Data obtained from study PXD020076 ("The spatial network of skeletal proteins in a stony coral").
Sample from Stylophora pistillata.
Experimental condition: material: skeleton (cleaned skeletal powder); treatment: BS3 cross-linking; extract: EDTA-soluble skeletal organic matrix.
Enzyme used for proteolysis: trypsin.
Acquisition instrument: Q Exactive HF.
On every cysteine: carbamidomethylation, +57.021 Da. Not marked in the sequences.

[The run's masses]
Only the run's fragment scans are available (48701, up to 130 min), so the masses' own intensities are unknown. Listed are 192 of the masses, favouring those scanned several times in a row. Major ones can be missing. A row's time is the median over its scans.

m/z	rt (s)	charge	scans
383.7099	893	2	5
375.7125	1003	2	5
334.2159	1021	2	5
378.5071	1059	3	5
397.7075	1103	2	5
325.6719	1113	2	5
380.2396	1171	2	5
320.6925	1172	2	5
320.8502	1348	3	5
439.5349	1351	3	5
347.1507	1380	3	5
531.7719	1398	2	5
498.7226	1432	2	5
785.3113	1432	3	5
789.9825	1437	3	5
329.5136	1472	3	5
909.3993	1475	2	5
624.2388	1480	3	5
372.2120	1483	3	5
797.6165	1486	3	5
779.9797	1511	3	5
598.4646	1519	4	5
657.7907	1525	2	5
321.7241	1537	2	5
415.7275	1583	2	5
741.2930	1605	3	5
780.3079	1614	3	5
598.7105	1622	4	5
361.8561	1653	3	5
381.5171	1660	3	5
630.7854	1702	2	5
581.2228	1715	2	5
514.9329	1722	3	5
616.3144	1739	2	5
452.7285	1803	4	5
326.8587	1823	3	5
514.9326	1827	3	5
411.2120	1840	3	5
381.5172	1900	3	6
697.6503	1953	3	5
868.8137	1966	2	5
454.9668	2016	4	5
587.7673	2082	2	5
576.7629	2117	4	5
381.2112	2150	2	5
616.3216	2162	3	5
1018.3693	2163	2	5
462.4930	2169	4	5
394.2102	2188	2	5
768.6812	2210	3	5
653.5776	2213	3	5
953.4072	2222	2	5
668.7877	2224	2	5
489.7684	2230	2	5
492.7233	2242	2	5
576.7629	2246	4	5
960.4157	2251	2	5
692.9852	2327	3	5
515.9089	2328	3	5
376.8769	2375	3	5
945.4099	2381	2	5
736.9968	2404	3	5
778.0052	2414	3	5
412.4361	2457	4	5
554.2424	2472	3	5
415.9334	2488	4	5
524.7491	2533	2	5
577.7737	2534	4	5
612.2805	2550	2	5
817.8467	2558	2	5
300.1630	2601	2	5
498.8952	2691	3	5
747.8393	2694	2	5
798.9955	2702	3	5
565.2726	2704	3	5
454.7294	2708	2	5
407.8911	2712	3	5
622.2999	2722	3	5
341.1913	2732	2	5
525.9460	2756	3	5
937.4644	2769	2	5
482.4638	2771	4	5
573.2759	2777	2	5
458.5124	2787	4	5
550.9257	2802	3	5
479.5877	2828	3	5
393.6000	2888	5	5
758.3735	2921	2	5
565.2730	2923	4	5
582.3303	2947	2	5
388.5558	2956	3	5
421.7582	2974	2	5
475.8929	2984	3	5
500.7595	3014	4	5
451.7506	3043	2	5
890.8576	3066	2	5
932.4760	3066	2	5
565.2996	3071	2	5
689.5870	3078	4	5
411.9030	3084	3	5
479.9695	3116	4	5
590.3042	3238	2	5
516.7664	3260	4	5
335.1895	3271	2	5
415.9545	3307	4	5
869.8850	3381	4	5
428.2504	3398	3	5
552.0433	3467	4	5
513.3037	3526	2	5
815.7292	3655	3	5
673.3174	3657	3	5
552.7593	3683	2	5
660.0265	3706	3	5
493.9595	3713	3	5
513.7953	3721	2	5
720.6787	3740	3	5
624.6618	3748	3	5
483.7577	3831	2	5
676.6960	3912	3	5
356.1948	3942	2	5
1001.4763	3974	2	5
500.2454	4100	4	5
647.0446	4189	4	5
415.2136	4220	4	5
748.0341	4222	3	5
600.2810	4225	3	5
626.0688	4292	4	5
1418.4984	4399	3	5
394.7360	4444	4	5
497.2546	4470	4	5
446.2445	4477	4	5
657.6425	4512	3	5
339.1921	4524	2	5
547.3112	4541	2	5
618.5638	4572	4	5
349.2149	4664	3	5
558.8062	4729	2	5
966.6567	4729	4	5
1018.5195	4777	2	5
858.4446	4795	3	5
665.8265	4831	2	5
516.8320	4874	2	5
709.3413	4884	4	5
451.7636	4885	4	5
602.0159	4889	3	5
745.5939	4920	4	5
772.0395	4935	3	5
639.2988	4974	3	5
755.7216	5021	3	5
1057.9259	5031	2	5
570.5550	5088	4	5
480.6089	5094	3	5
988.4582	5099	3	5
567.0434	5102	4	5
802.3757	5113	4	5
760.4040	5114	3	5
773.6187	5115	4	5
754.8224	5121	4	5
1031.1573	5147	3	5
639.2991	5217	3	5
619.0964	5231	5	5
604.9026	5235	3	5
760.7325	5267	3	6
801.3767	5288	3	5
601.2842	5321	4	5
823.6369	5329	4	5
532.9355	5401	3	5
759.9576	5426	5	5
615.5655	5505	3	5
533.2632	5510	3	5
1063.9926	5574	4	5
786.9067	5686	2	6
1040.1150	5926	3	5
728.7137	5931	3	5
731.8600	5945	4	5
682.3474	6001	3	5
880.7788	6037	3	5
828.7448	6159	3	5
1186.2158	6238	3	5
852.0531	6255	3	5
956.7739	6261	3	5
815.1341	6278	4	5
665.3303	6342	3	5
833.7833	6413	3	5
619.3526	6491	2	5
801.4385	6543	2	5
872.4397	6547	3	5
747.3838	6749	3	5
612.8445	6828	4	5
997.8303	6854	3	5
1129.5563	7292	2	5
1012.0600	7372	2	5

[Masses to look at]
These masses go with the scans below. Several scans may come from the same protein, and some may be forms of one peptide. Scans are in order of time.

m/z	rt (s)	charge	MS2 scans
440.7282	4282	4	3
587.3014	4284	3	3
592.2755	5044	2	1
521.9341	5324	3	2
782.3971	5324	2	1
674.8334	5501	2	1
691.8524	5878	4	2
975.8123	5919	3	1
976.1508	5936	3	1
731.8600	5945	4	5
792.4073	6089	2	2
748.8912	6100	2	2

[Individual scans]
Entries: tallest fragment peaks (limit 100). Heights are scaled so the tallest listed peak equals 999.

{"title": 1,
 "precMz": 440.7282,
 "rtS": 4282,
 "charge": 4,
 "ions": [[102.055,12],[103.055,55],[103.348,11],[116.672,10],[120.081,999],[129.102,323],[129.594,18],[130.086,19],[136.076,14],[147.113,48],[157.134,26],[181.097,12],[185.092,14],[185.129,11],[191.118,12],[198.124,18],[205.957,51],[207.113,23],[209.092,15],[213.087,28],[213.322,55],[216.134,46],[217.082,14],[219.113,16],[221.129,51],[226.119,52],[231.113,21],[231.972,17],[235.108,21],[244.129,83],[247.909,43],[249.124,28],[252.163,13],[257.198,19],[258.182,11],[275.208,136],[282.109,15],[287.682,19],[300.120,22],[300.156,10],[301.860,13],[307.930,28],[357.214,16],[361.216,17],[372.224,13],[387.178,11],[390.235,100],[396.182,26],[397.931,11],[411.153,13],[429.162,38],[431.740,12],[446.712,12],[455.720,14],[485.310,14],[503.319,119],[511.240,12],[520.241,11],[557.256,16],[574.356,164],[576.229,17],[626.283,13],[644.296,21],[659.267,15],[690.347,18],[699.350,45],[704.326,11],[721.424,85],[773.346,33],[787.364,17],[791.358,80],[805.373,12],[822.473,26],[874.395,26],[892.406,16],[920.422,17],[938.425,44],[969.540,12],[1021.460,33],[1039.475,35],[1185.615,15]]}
Candidates, best first:
- FSKPDSEFTFAIDKK [firm, 99%]
Fragment assignments: {"E immonium": 102.055, "F immonium": 120.081, "y1-H2O": 129.102, "y2-NH3²⁺": 129.594, "y1-NH3": 130.086, "y1": 147.113, "int AI-CO": 157.134, "int PD-CO": 185.092, "int AI": 185.129, "int FA-CO": 191.118, "int SK-H2O": 198.124, "a2": 207.113, "int PD": 213.087, "int SK": 216.134, "int SE": 217.082, "int FA": 219.113, "int FT-CO": 221.129, "int FT-H2O": 231.113, "b2": 235.108, "int DK": 244.129, "int FT": 249.124, "y4²⁺": 252.163, "y2-H2O": 257.198, "y2-NH3": 258.182, "y2": 275.208, "int PDS-H2O": 282.109, "y5²⁺": 287.682, "int PDS": 300.120, "int AID": 300.156, "int IDK": 357.214, "y6²⁺": 361.216, "y3-H2O": 372.224, "b7-H2O²⁺": 387.178, "y3": 390.235, "b7²⁺": 396.182, "int PDSE": 429.162, "y4-H2O": 485.310, "y4": 503.319, "b9-H2O²⁺": 511.240, "b9²⁺": 520.241, "y5": 574.356, "int PDSEF": 576.229, "y12-H2O²⁺": 690.347, "y12²⁺": 699.350, "y6": 721.424, "b7-H2O": 773.346, "b7": 791.358, "y7": 822.473, "b8-H2O": 920.422, "b8": 938.425, "y8": 969.540, "b9-H2O": 1021.460, "b9": 1039.475, "y10": 1185.615}

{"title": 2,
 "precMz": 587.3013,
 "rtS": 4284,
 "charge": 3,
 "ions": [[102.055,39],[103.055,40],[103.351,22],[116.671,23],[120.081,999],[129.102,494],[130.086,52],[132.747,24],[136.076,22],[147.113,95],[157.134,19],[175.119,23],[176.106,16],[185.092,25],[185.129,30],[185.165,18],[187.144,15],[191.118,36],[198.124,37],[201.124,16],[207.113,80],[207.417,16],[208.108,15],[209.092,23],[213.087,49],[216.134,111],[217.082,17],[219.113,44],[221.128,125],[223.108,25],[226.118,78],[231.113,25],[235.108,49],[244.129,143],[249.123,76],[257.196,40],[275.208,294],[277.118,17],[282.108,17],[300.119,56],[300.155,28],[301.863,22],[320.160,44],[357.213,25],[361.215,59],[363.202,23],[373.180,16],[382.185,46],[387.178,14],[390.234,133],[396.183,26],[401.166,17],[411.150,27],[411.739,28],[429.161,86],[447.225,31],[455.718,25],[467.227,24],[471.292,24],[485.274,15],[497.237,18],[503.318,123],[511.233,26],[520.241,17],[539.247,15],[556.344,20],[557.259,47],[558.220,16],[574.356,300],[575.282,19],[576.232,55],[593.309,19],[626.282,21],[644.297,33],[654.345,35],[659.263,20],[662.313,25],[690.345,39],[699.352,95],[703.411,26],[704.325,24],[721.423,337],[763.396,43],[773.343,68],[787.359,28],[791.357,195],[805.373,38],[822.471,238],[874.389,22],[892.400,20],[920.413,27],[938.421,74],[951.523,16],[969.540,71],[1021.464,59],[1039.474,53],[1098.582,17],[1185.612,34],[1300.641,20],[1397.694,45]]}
The same neutral mass as scan 1, at another charge and at about the same time. The peaks in common include that scan's y4, y5, y6, y6²⁺, y7, y8, y10 and y12²⁺.
Candidates, best first:
- FSKPDSEFTFAIDKK [firm, 99%]
Fragment assignments: {"E immonium": 102.055, "F immonium": 120.081, "y1-H2O": 129.102, "y1-NH3": 130.086, "y1": 147.113, "int AI-CO": 157.134, "int PD-CO": 185.092, "int AI": 185.129, "int FA-CO": 191.118, "int SK-H2O": 198.124, "a2": 207.113, "int PD": 213.087, "int SK": 216.134, "int SE": 217.082, "int FA": 219.113, "int FT-CO": 221.128, "int FT-H2O": 231.113, "b2": 235.108, "int DK": 244.129, "int FT": 249.123, "y2-H2O": 257.196, "y2": 275.208, "int EF": 277.118, "int PDS-H2O": 282.108, "int PDS": 300.119, "int AID": 300.155, "int TFA": 320.160, "int IDK": 357.213, "y6²⁺": 361.215, "b3": 363.202, "b7-H2O²⁺": 387.178, "y3": 390.234, "b7²⁺": 396.183, "y7²⁺": 411.739, "int PDSE": 429.161, "int FAID": 447.225, "int FTFA": 467.227, "y8²⁺": 485.274, "y4": 503.318, "b9-H2O²⁺": 511.233, "b9²⁺": 520.241, "y5-H2O": 556.344, "y5": 574.356, "b5": 575.282, "int PDSEF": 576.232, "y10²⁺": 593.309, "b6-H2O": 644.297, "b6": 662.313, "y12-H2O²⁺": 690.345, "y12²⁺": 699.352, "y6-H2O": 703.411, "y6": 721.423, "y13²⁺": 763.396, "b7-H2O": 773.343, "b7": 791.357, "y7": 822.471, "b8-H2O": 920.413, "b8": 938.421, "y8-H2O": 951.523, "y8": 969.540, "b9-H2O": 1021.464, "b9": 1039.474, "y9": 1098.582, "y10": 1185.612, "y11": 1300.641, "y12": 1397.694}

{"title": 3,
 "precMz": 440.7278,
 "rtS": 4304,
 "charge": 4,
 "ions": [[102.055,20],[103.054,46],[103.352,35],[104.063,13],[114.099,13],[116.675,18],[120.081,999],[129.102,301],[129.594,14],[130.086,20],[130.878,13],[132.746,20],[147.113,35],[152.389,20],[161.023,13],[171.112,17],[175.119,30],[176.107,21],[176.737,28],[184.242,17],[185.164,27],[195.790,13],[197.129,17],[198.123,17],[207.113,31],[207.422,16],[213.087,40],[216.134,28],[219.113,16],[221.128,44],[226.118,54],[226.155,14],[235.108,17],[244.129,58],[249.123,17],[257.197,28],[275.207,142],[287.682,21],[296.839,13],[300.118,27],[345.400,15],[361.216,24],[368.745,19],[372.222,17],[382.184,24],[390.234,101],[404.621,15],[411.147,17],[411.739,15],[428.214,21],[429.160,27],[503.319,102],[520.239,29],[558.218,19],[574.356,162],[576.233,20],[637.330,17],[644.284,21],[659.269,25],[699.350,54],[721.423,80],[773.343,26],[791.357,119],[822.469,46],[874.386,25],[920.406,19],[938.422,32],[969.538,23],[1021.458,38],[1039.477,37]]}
Same neutral mass as scan 2, at another charge and at about the same time. Recurring here: that scan's y4, y5, y6, y6²⁺, y7, y7²⁺, y8 and y12²⁺.
Candidates, best first:
- FSKPDSEFTFAIDKK [firm, 99%]
Fragment assignments: {"E immonium": 102.055, "F immonium": 120.081, "y1-H2O": 129.102, "y2-NH3²⁺": 129.594, "y1-NH3": 130.086, "y1": 147.113, "int SK-H2O": 198.123, "a2": 207.113, "int PD": 213.087, "int SK": 216.134, "int FA": 219.113, "int FT-CO": 221.128, "int KP": 226.155, "b2": 235.108, "int DK": 244.129, "int FT": 249.123, "y2-H2O": 257.197, "y2": 275.207, "y5²⁺": 287.682, "int PDS": 300.118, "y6²⁺": 361.216, "y3-H2O": 372.222, "y3": 390.234, "y7²⁺": 411.739, "int SKPD": 428.214, "int PDSE": 429.160, "y4": 503.319, "b9²⁺": 520.239, "y5": 574.356, "int PDSEF": 576.233, "y12²⁺": 699.350, "y6": 721.423, "b7-H2O": 773.343, "b7": 791.357, "y7": 822.469, "b8-H2O": 920.406, "b8": 938.422, "y8": 969.538, "b9-H2O": 1021.458, "b9": 1039.477}

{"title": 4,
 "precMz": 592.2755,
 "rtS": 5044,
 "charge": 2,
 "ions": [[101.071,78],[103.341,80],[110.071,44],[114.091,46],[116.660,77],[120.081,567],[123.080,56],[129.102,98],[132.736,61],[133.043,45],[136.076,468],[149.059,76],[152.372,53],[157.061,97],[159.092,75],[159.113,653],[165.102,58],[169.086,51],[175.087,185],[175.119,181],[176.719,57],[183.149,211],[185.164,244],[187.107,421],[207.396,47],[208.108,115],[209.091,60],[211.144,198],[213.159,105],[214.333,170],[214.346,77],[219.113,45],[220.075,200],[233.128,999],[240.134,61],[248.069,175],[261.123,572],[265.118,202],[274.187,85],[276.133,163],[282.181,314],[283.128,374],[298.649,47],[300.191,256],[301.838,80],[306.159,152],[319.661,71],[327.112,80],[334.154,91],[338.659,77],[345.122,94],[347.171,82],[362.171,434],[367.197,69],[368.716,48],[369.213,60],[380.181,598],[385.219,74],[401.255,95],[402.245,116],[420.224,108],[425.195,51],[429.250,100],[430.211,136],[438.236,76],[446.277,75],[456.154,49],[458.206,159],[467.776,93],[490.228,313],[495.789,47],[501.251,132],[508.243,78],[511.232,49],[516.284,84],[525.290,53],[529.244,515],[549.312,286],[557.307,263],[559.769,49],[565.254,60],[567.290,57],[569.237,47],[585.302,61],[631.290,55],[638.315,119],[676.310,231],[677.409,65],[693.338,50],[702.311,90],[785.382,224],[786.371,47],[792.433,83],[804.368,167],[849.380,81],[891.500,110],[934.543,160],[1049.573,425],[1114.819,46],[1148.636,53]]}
Candidates, best first:
- CSPLAFQPYT [firm, 99%]
Fragment assignments: {"Q immonium": 101.071, "F immonium": 120.081, "a1": 133.043, "Y immonium": 136.076, "a2": 220.075, "b2": 248.069, "y2-H2O": 265.118, "int PLA": 282.181, "y2": 283.128, "b3-H2O": 327.112, "b3": 345.122, "int AFQ": 347.171, "y3-H2O": 362.171, "int SPLA": 369.213, "y3": 380.181, "int PLAF": 429.250, "a4": 430.211, "b4": 458.206, "y4-H2O": 490.228, "a5": 501.251, "y4": 508.243, "b5-H2O": 511.232, "b5": 529.244, "int PLAFQ": 557.307, "b6": 676.310, "b7": 804.368}

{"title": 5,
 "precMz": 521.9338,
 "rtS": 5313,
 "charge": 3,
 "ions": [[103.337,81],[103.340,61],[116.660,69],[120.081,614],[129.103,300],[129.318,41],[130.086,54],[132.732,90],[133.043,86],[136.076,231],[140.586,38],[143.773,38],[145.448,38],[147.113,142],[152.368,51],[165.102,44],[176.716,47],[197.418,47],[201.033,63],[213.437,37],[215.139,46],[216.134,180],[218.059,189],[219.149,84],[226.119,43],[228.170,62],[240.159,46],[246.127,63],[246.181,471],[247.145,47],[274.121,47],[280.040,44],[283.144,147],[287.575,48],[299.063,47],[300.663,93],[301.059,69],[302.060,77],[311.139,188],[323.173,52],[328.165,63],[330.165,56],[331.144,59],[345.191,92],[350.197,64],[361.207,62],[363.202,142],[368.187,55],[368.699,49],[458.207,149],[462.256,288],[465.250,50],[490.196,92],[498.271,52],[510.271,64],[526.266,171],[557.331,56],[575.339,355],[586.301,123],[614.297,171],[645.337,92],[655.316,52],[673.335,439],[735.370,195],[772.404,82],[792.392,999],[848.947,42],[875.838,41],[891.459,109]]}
Candidates, best first:
- SKFYFVGCLTDVK [firm, 99%]
Fragment assignments: {"F immonium": 120.081, "y1-H2O": 129.103, "y1-NH3": 130.086, "C(cam) immonium": 133.043, "Y immonium": 136.076, "y1": 147.113, "int LT": 215.139, "b2": 216.134, "int GC": 218.059, "int FV-CO": 219.149, "y2-H2O": 228.170, "int CL-CO": 246.127, "y2": 246.181, "int FV": 247.145, "int CL": 274.121, "int FY-CO": 283.144, "int FY": 311.139, "b5-H2O²⁺": 328.165, "int LTD": 330.165, "int GCL": 331.144, "b3-H2O": 345.191, "y3": 361.207, "b3": 363.202, "y6²⁺": 368.187, "int FYF": 458.207, "y4": 462.256, "int CLTD": 490.196, "a4": 498.271, "b4": 526.266, "y5-H2O": 557.331, "y5": 575.339, "int KFYF": 586.301, "a5": 645.337, "b5": 673.335, "y6": 735.370, "b6": 772.404, "y7": 792.392, "y8": 891.459}

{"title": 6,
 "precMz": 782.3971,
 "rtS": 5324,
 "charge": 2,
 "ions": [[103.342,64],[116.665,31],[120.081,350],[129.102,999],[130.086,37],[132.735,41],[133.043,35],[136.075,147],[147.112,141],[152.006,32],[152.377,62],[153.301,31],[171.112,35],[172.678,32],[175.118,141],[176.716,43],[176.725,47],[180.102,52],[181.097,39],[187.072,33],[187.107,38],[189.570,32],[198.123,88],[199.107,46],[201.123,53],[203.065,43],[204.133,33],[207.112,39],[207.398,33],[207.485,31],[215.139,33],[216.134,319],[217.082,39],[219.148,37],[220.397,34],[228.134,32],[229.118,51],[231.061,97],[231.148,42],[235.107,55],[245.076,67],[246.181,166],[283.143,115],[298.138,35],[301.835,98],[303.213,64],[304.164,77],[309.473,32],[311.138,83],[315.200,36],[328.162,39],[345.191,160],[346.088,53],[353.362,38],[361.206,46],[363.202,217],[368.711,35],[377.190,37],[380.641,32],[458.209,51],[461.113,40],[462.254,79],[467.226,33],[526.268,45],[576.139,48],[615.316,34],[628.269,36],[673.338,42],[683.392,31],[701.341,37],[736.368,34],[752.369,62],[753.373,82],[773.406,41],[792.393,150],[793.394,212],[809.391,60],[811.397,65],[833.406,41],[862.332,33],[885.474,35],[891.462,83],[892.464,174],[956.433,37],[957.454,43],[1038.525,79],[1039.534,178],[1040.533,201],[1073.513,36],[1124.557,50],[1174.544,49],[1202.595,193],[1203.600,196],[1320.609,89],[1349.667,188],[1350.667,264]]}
The same neutral mass as scan 5, in a different charge state and at about the same time. Shared peaks include that scan's b4, b5, y1, y2, y3, y4, y7 and y8.
Candidates, best first:
- SKFYFVGCLTDVK [firm, 99%]
Fragment assignments: {"F immonium": 120.081, "y1-H2O": 129.102, "y1-NH3": 130.086, "C(cam) immonium": 133.043, "Y immonium": 136.075, "y1": 147.112, "b2-H2O": 198.123, "b2-NH3": 199.107, "b2": 216.134, "y2": 246.181, "int FVG": 304.164, "b3-H2O": 345.191, "y3": 361.206, "b3": 363.202, "int FYF": 458.209, "y4": 462.254, "int YFVG": 467.226, "b4": 526.268, "b5": 673.338, "y7": 792.393, "y8": 891.462, "y9": 1038.525, "b10": 1203.600}

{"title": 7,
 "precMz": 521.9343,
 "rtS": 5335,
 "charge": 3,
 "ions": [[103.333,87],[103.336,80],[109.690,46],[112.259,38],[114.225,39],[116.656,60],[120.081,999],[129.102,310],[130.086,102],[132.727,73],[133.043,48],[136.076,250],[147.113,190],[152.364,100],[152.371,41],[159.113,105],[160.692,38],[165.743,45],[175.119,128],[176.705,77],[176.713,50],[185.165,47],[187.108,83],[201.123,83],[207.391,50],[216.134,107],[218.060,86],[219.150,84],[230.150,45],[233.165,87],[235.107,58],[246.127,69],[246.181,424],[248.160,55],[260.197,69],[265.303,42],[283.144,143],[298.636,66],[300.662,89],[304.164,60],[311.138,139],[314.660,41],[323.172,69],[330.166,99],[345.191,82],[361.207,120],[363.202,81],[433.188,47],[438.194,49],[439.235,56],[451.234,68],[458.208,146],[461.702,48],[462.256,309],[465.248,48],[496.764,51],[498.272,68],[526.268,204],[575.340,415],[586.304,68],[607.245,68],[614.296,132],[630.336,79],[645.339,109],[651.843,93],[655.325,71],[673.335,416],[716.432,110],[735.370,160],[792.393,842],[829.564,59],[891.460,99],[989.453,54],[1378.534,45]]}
Same neutral mass as scan 6, in a different charge state and at about the same time. The peaks in common include that scan's b4, b5, y1, y2, y3, y4, y7 and y8.
Candidates, best first:
- SKFYFVGCLTDVK [firm, 99%]
Fragment assignments: {"F immonium": 120.081, "y1-H2O": 129.102, "y1-NH3": 130.086, "C(cam) immonium": 133.043, "Y immonium": 136.076, "y1": 147.113, "b2": 216.134, "int GC": 218.060, "y2": 246.181, "int FY-CO": 283.144, "int FVG": 304.164, "int FY": 311.138, "int LTD": 330.166, "b3-H2O": 345.191, "y3": 361.207, "b3": 363.202, "int KFY": 439.235, "int FYF": 458.208, "y4": 462.256, "a4": 498.272, "b4": 526.268, "y5": 575.340, "int KFYF": 586.304, "a5": 645.339, "b5-H2O": 655.325, "b5": 673.335, "y6": 735.370, "y7": 792.393, "y8": 891.460, "b8": 989.453}

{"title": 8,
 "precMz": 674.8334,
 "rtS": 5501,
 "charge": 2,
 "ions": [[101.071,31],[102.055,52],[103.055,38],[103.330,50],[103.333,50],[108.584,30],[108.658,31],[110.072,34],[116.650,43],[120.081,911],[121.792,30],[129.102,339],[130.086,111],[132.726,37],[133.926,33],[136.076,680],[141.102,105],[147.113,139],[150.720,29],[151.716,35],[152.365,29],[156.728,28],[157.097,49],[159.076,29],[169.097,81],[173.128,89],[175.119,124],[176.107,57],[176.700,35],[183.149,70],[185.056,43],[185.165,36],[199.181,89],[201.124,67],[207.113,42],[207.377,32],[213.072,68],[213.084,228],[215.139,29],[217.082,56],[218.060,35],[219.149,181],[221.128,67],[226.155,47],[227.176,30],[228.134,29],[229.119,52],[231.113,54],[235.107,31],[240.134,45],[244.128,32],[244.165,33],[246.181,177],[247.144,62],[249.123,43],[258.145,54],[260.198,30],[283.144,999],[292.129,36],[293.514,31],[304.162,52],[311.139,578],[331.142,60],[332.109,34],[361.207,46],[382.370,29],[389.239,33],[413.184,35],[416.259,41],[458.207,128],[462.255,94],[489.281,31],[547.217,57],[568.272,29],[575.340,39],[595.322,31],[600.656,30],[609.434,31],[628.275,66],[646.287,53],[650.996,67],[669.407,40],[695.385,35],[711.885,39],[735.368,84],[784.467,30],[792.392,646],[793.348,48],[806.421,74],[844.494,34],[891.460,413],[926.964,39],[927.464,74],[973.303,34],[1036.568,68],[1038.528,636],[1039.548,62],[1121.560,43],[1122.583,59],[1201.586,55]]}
Compared with scan 5, this peptide measures about 215.13 Da lighter. Recurring here: scan 5's y1, y2, y3, y4, y5, y6, y7 and y8. Moved by the same mass: scan 5's b4 to 311.139 (b2 here), b5 to 458.207 (b3 here).
Candidates, best first:
- FYFVGCLTDVK [firm, 99%]
Fragment assignments: {"F immonium": 120.081, "y1-H2O": 129.102, "y1-NH3": 130.086, "Y immonium": 136.076, "y1": 147.113, "int VG": 157.097, "int LT": 215.139, "int TD": 217.082, "int GC": 218.060, "int FV-CO": 219.149, "y2": 246.181, "int FV": 247.144, "a2": 283.144, "b2": 311.139, "int GCL": 331.142, "y3": 361.207, "b3": 458.207, "y4": 462.255, "y5": 575.340, "y6": 735.368, "y7": 792.392, "y8": 891.460, "y9": 1038.528, "y10": 1201.586}

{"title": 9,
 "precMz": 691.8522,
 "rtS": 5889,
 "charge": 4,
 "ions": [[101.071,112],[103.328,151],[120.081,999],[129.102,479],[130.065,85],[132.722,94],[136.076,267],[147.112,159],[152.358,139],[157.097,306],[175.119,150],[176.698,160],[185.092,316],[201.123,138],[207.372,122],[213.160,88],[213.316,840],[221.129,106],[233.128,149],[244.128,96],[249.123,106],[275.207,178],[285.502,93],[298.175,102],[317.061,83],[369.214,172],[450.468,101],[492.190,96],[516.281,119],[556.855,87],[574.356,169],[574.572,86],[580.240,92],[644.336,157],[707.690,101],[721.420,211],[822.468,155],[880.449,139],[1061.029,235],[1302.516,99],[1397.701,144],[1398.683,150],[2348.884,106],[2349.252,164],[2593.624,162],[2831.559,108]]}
Compared with scan 1, the neutral mass is about 1004.50 Da heavier. Shared peaks include scan 1's y1, y2, y5, y6 and y7.
Candidates, best first:
- SPLAFQPYTFSKPDSEFTFAIDKK [firm, 99%]
Fragment assignments: {"Q immonium": 101.071, "F immonium": 120.081, "y1-H2O": 129.102, "Y immonium": 136.076, "y1": 147.112, "a2": 157.097, "b2": 185.092, "int TF-CO": 221.129, "int DK": 244.128, "int TF": 249.123, "y2": 275.207, "b3": 298.175, "b4": 369.214, "b5": 516.281, "y5": 574.356, "b6": 644.336, "y18³⁺": 707.690, "y6": 721.420, "y7": 822.468, "y15²⁺": 880.449, "y18²⁺": 1061.029, "y12": 1397.701}

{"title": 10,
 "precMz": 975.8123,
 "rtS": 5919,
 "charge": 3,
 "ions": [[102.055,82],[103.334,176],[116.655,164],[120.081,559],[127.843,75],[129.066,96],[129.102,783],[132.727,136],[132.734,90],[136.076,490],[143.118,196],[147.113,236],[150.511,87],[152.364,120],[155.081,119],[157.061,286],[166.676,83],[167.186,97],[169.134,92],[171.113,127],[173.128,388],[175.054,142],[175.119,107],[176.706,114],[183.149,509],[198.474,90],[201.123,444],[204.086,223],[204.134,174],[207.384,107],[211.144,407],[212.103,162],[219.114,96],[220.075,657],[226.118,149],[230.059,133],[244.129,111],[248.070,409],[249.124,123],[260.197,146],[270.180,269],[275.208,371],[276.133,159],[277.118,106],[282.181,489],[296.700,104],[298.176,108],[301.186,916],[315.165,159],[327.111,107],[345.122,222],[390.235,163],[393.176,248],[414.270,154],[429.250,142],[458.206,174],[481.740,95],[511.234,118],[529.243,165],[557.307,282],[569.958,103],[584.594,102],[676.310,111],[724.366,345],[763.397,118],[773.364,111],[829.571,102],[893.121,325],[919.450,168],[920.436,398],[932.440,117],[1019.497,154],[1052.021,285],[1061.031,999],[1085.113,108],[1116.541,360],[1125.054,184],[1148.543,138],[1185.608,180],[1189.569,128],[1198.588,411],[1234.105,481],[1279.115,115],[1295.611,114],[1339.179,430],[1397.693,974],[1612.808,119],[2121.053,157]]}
Candidates, best first:
- CSPLAFQPYTFSKPDSEFTFAIDKK as its M+1 isotope [firm, 99%]
Fragment assignments: {"E immonium": 102.055, "F immonium": 120.081, "y1-H2O": 129.102, "Y immonium": 136.076, "y1": 147.113, "int PL-CO": 183.149, "int PL": 211.144, "int AF": 219.114, "a2": 220.075, "int QP": 226.118, "b2-H2O": 230.059, "int DK": 244.129, "b2": 248.070, "int TF": 249.124, "y2": 275.208, "int FQ": 276.133, "int EF": 277.118, "int PLA": 282.181, "int SPL": 298.176, "b3-H2O": 327.111, "b3": 345.122, "y3": 390.235, "int PLAF": 429.250, "b4": 458.206, "b5-H2O": 511.234, "b5": 529.243, "int PLAFQ": 557.307, "b6": 676.310, "int PYTFSK": 724.366, "y13²⁺": 763.397, "y23³⁺": 893.121, "y18-H2O²⁺": 1052.021, "y18²⁺": 1061.031, "y19-NH3²⁺": 1116.541, "y19²⁺": 1125.054, "y10": 1185.608, "y20²⁺": 1198.588, "y21²⁺": 1234.105, "y23²⁺": 1339.179, "y12": 1397.693, "y14": 1612.808, "y18": 2121.053}

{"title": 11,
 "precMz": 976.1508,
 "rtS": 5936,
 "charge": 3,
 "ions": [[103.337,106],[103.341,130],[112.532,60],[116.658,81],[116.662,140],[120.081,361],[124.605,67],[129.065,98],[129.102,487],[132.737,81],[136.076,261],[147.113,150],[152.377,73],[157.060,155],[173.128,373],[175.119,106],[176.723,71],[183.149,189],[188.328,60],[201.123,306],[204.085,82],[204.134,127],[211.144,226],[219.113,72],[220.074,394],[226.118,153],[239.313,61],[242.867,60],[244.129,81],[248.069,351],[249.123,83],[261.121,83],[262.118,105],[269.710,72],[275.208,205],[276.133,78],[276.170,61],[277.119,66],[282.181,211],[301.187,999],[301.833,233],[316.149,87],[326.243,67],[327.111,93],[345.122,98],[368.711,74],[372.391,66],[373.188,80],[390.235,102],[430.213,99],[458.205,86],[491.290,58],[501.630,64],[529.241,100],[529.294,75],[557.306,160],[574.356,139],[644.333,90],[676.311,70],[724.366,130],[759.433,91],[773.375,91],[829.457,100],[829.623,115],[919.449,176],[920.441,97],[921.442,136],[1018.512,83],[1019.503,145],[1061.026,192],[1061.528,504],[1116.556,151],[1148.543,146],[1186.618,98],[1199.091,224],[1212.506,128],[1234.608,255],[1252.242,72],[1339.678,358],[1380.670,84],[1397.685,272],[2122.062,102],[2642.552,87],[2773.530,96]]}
Candidates, best first:
- CSPLAFQ(deam)PYTFSKPDSEFTFAIDKK as its M+1 isotope [fair, 75%]
- CSPLAFQPYTFSKPDSEFTFAIDKK as its M+2 isotope [speculative, 15%]
The 1 Da shift has two readings: isotope or deamidation.
Fragment assignments (first sequence): {"F immonium": 120.081, "y1-H2O": 129.102, "Y immonium": 136.076, "y1": 147.113, "a2": 220.074, "b2": 248.069, "y2": 275.208, "int PLA": 282.181, "b3-H2O": 327.111, "b3": 345.122, "y3": 390.235, "a4": 430.213, "b4": 458.205, "b5": 529.241, "y5": 574.356, "b6": 676.311, "int PYTFSK": 724.366, "y18²⁺": 1061.026, "y18²⁺ isotope": 1061.528, "y19-H2O²⁺": 1116.556, "y20²⁺": 1199.091, "y21²⁺": 1234.608, "y23²⁺": 1339.678, "y12-NH3": 1380.670, "y12": 1397.685}

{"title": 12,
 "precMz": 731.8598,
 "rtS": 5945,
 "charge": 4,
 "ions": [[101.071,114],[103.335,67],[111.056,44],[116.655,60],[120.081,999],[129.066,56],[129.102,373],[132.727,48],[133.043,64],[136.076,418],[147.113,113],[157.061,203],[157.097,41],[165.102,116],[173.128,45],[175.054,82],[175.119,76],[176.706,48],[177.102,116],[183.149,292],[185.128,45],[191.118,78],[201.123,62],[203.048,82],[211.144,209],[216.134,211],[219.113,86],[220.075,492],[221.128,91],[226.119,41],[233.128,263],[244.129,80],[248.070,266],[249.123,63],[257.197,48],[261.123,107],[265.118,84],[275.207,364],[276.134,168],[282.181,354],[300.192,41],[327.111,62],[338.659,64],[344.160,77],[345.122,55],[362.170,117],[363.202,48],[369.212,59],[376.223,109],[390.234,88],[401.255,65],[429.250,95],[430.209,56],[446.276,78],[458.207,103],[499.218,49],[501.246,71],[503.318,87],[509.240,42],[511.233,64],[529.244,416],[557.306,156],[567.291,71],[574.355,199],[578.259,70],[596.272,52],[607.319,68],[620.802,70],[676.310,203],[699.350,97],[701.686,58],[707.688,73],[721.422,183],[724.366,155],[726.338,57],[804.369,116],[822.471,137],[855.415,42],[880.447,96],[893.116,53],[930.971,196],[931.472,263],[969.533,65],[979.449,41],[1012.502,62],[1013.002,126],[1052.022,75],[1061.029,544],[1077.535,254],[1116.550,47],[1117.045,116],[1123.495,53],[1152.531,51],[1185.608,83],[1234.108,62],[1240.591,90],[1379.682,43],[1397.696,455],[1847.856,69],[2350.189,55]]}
Compared with scan 9, the neutral mass is about 160.03 Da heavier. The peaks in common include scan 9's y2, y5, y6, y7, y12, y15²⁺, y18²⁺ and y18³⁺. Moved by the same mass: that scan's b2 to 345.122 (b3 here), b3 to 458.207 (b4 here), b4 to 529.244 (b5 here), b5 to 676.310 (b6 here), b6 to 804.369 (b7 here).
Candidates, best first:
- CSPLAFQPYTFSKPDSEFTFAIDKK [firm, 99%]
Fragment assignments: {"Q immonium": 101.071, "F immonium": 120.081, "y1-H2O": 129.102, "a1": 133.043, "Y immonium": 136.076, "y1": 147.113, "int PL-CO": 183.149, "int LA": 185.128, "int AF-CO": 191.118, "int PL": 211.144, "int SK": 216.134, "int AF": 219.113, "a2": 220.075, "int TF-CO": 221.128, "int QP": 226.119, "int PY-CO": 233.128, "int DK": 244.129, "b2": 248.070, "int TF": 249.123, "y2-H2O": 257.197, "int PY": 261.123, "int YT": 265.118, "y2": 275.207, "int FQ": 276.134, "int PLA": 282.181, "b3-H2O": 327.111, "int PYT-H2O": 344.160, "b3": 345.122, "int PYT": 362.170, "int FSK": 363.202, "int SPLA": 369.212, "y3": 390.234, "int PLAF": 429.250, "a4": 430.209, "b4": 458.207, "int YTFS": 499.218, "a5": 501.246, "y4": 503.318, "int PYTF": 509.240, "b5-H2O": 511.233, "b5": 529.244, "int PLAFQ": 557.306, "y5": 574.355, "int PYTFS": 596.272, "b6": 676.310, "y12²⁺": 699.350, "y18³⁺": 707.688, "y6": 721.422, "int PYTFSK": 724.366, "b7": 804.369, "y7": 822.471, "y15²⁺": 880.447, "y23³⁺": 893.116, "y16²⁺": 930.971, "y16²⁺ isotope": 931.472, "y8": 969.533, "y17²⁺": 1012.502, "y17²⁺ isotope": 1013.002, "y18-H2O²⁺": 1052.022, "y18²⁺": 1061.029, "y19-NH3²⁺": 1116.550, "y19-NH3²⁺ isotope": 1117.045, "y10": 1185.608, "y21²⁺": 1234.108, "y12-H2O": 1379.682, "y12": 1397.696}

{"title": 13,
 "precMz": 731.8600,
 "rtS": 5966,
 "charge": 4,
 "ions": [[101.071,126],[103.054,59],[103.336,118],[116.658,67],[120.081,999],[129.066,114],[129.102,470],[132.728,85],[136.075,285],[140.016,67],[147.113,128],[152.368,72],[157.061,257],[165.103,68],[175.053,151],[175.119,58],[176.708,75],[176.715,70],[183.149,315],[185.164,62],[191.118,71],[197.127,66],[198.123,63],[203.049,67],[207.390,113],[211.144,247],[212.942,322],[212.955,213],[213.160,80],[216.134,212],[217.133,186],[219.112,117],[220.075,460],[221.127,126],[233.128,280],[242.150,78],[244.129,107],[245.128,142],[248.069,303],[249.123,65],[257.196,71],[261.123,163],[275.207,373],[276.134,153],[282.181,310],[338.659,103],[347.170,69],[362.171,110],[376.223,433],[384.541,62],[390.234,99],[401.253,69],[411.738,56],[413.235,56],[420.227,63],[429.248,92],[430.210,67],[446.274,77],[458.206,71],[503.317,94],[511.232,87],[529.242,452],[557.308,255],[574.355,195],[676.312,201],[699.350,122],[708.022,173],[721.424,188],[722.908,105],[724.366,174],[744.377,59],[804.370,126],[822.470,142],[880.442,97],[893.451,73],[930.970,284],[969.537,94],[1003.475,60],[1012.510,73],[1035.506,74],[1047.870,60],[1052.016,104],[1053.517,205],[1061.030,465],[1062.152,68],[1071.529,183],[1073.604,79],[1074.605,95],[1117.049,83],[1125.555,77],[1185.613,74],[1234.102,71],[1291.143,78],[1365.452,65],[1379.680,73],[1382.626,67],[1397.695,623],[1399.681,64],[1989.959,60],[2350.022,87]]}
Same precursor as scan 12 and at about the same time. Recurring here: that scan's y10, y12, y12²⁺, y15²⁺, y16²⁺, y17²⁺, y18²⁺ and y21²⁺.
Candidates, best first:
- CSPLAFQPYTFSKPDSEFTFAIDKK [firm, 99%]
Fragment assignments: {"Q immonium": 101.071, "F immonium": 120.081, "y1-H2O": 129.102, "Y immonium": 136.075, "y1": 147.113, "int PL-CO": 183.149, "int AF-CO": 191.118, "int SK-H2O": 198.123, "int PL": 211.144, "int SK": 216.134, "int AF": 219.112, "a2": 220.075, "int TF-CO": 221.127, "int PY-CO": 233.128, "int DK": 244.129, "b2": 248.069, "int TF": 249.123, "y2-H2O": 257.196, "int PY": 261.123, "y2": 275.207, "int FQ": 276.134, "int PLA": 282.181, "int AFQ": 347.170, "int PYT": 362.171, "y3": 390.234, "y7²⁺": 411.738, "int PLAF": 429.248, "a4": 430.210, "b4": 458.206, "y4": 503.317, "b5-H2O": 511.232, "b5": 529.242, "int PLAFQ": 557.308, "y5": 574.355, "b6": 676.312, "y12²⁺": 699.350, "y6": 721.424, "int PYTFSK": 724.366, "b7": 804.370, "y7": 822.470, "y15²⁺": 880.442, "y16²⁺": 930.970, "y8": 969.537, "y17²⁺": 1012.510, "y18-H2O²⁺": 1052.016, "y18²⁺": 1061.030, "y10": 1185.613, "y21²⁺": 1234.102, "y12-H2O": 1379.680, "y12": 1397.695}

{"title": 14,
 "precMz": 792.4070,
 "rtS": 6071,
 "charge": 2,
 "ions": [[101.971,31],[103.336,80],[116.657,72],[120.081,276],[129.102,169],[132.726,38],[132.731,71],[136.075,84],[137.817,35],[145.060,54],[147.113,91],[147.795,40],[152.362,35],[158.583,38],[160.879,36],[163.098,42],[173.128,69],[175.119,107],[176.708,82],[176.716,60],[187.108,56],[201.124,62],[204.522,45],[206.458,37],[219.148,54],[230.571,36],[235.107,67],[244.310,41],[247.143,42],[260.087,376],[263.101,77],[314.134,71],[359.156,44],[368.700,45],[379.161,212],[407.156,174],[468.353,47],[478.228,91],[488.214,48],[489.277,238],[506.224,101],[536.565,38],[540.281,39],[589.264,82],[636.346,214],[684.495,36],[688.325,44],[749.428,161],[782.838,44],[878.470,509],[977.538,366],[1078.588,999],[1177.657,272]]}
Candidates, best first:
- SGDFVTVELFGGSLR [firm, 99%]
Fragment assignments: {"F immonium": 120.081, "b2": 145.060, "int VT-CO": 173.128, "y1": 175.119, "int VT": 201.124, "int FV-CO": 219.148, "int DF-CO": 235.107, "int FV": 247.143, "b3": 260.087, "int DF": 263.101, "a4": 379.161, "b4": 407.156, "a5": 478.228, "b5-H2O": 488.214, "y5": 489.277, "b5": 506.224, "b6-H2O": 589.264, "y6": 636.346, "b7-H2O": 688.325, "y7": 749.428, "y8": 878.470, "y9": 977.538, "y10": 1078.588, "y11": 1177.657}

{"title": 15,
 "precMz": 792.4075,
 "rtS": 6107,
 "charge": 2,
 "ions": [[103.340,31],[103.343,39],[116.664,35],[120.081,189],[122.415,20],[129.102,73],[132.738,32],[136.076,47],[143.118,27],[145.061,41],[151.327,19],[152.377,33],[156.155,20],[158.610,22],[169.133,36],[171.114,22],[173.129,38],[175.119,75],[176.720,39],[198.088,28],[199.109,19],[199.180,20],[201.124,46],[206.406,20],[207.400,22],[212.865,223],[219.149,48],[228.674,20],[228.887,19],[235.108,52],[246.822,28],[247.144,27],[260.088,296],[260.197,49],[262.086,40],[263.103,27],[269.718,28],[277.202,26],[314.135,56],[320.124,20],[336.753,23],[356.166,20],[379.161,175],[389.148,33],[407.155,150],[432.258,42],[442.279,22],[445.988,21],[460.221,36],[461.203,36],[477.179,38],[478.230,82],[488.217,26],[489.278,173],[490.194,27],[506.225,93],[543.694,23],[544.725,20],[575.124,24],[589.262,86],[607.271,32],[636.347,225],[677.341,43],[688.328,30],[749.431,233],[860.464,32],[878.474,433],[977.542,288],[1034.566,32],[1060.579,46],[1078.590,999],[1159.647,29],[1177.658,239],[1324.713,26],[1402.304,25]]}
The same precursor as scan 14. The peaks in common include scan 14's y1, y5, y6, y7, y8, y9, y10 and y11.
Candidates, best first:
- SGDFVTVELFGGSLR [firm, 99%]
Fragment assignments: {"F immonium": 120.081, "b2": 145.061, "int VT-CO": 173.129, "y1": 175.119, "int VT": 201.124, "int FV-CO": 219.149, "int DF-CO": 235.108, "int FV": 247.144, "b3": 260.088, "int DF": 263.103, "int GDF": 320.124, "a4": 379.161, "b4-H2O": 389.148, "b4": 407.155, "y4": 432.258, "a5": 478.230, "b5-H2O": 488.217, "y5": 489.278, "b5": 506.225, "b6-H2O": 589.262, "b6": 607.271, "y6": 636.347, "b7-H2O": 688.328, "y7": 749.431, "y8-H2O": 860.464, "y8": 878.474, "y9": 977.542, "y10-H2O": 1060.579, "y10": 1078.590, "y11-H2O": 1159.647, "y11": 1177.658}

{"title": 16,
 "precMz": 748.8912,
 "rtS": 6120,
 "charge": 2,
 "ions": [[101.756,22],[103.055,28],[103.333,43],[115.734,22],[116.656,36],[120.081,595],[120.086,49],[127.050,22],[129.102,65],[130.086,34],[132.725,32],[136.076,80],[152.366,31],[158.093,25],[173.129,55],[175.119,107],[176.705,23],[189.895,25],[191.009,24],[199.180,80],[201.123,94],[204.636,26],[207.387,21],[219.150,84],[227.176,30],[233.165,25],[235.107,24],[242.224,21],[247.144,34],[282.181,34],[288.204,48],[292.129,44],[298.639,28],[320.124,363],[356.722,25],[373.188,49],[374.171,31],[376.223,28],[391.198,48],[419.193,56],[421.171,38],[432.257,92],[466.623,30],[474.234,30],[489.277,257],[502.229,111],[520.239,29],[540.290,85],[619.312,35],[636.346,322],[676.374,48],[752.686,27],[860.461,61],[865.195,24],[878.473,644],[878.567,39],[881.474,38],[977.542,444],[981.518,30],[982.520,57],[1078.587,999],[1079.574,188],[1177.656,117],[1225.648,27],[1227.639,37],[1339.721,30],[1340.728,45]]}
Compared with scan 14, this peptide measures about 87.03 Da lighter. Shared peaks include that scan's y1, y5, y6, y8, y9, y10 and y11. Moved by the same mass: that scan's b4 to 320.124 (b3 here), b5 to 419.193 (b4 here).
Candidates, best first:
- GDFVTVELFGGSLR [firm, 99%]
Fragment assignments: {"F immonium": 120.081, "y1-NH3": 158.093, "int VT-CO": 173.129, "y1": 175.119, "int VT": 201.123, "int FV-CO": 219.150, "int FV": 247.144, "y2": 288.204, "a3": 292.129, "b3": 320.124, "a4": 391.198, "b4": 419.193, "y4": 432.257, "y5": 489.277, "b5-H2O": 502.229, "b5": 520.239, "b6": 619.312, "y6": 636.346, "y8-H2O": 860.461, "y8": 878.473, "y9": 977.542, "y10": 1078.587, "y11": 1177.656}

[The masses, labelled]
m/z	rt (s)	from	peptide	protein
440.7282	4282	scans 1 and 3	FSKPDSEFTFAIDKK	Cntnap2
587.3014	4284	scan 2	FSKPDSEFTFAIDKK	Cntnap2
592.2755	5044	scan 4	CSPLAFQPYT	Cntnap2
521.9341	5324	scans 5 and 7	SKFYFVGCLTDVK	Cntnap2
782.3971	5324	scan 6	SKFYFVGCLTDVK	Cntnap2
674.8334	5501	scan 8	FYFVGCLTDVK	Cntnap2
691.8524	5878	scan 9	SPLAFQPYTFSKPDSEFTFAIDKK	Cntnap2
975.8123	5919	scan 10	CSPLAFQPYTFSKPDSEFTFAIDKK as its M+1 isotope	Cntnap2
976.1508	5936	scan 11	CSPLAFQ(deam)PYTFSKPDSEFTFAIDKK as its M+1 isotope (uncertain)	Cntnap2
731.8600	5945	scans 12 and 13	CSPLAFQPYTFSKPDSEFTFAIDKK	Cntnap2
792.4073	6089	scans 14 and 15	SGDFVTVELFGGSLR	Cntnap2
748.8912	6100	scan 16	GDFVTVELFGGSLR	Cntnap2

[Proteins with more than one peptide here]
- Scans 1, 2, 3, 4, 5, 6, 7, 8, 9, 10, 11, 12, 13, 14, 15 and 16: 8 peptides of Contactin-associated protein-like 2 (Cntnap2, A0A2B4SVV2). These scans cover residues 74-88, 170-182 and 214-238 of its 1145 residues.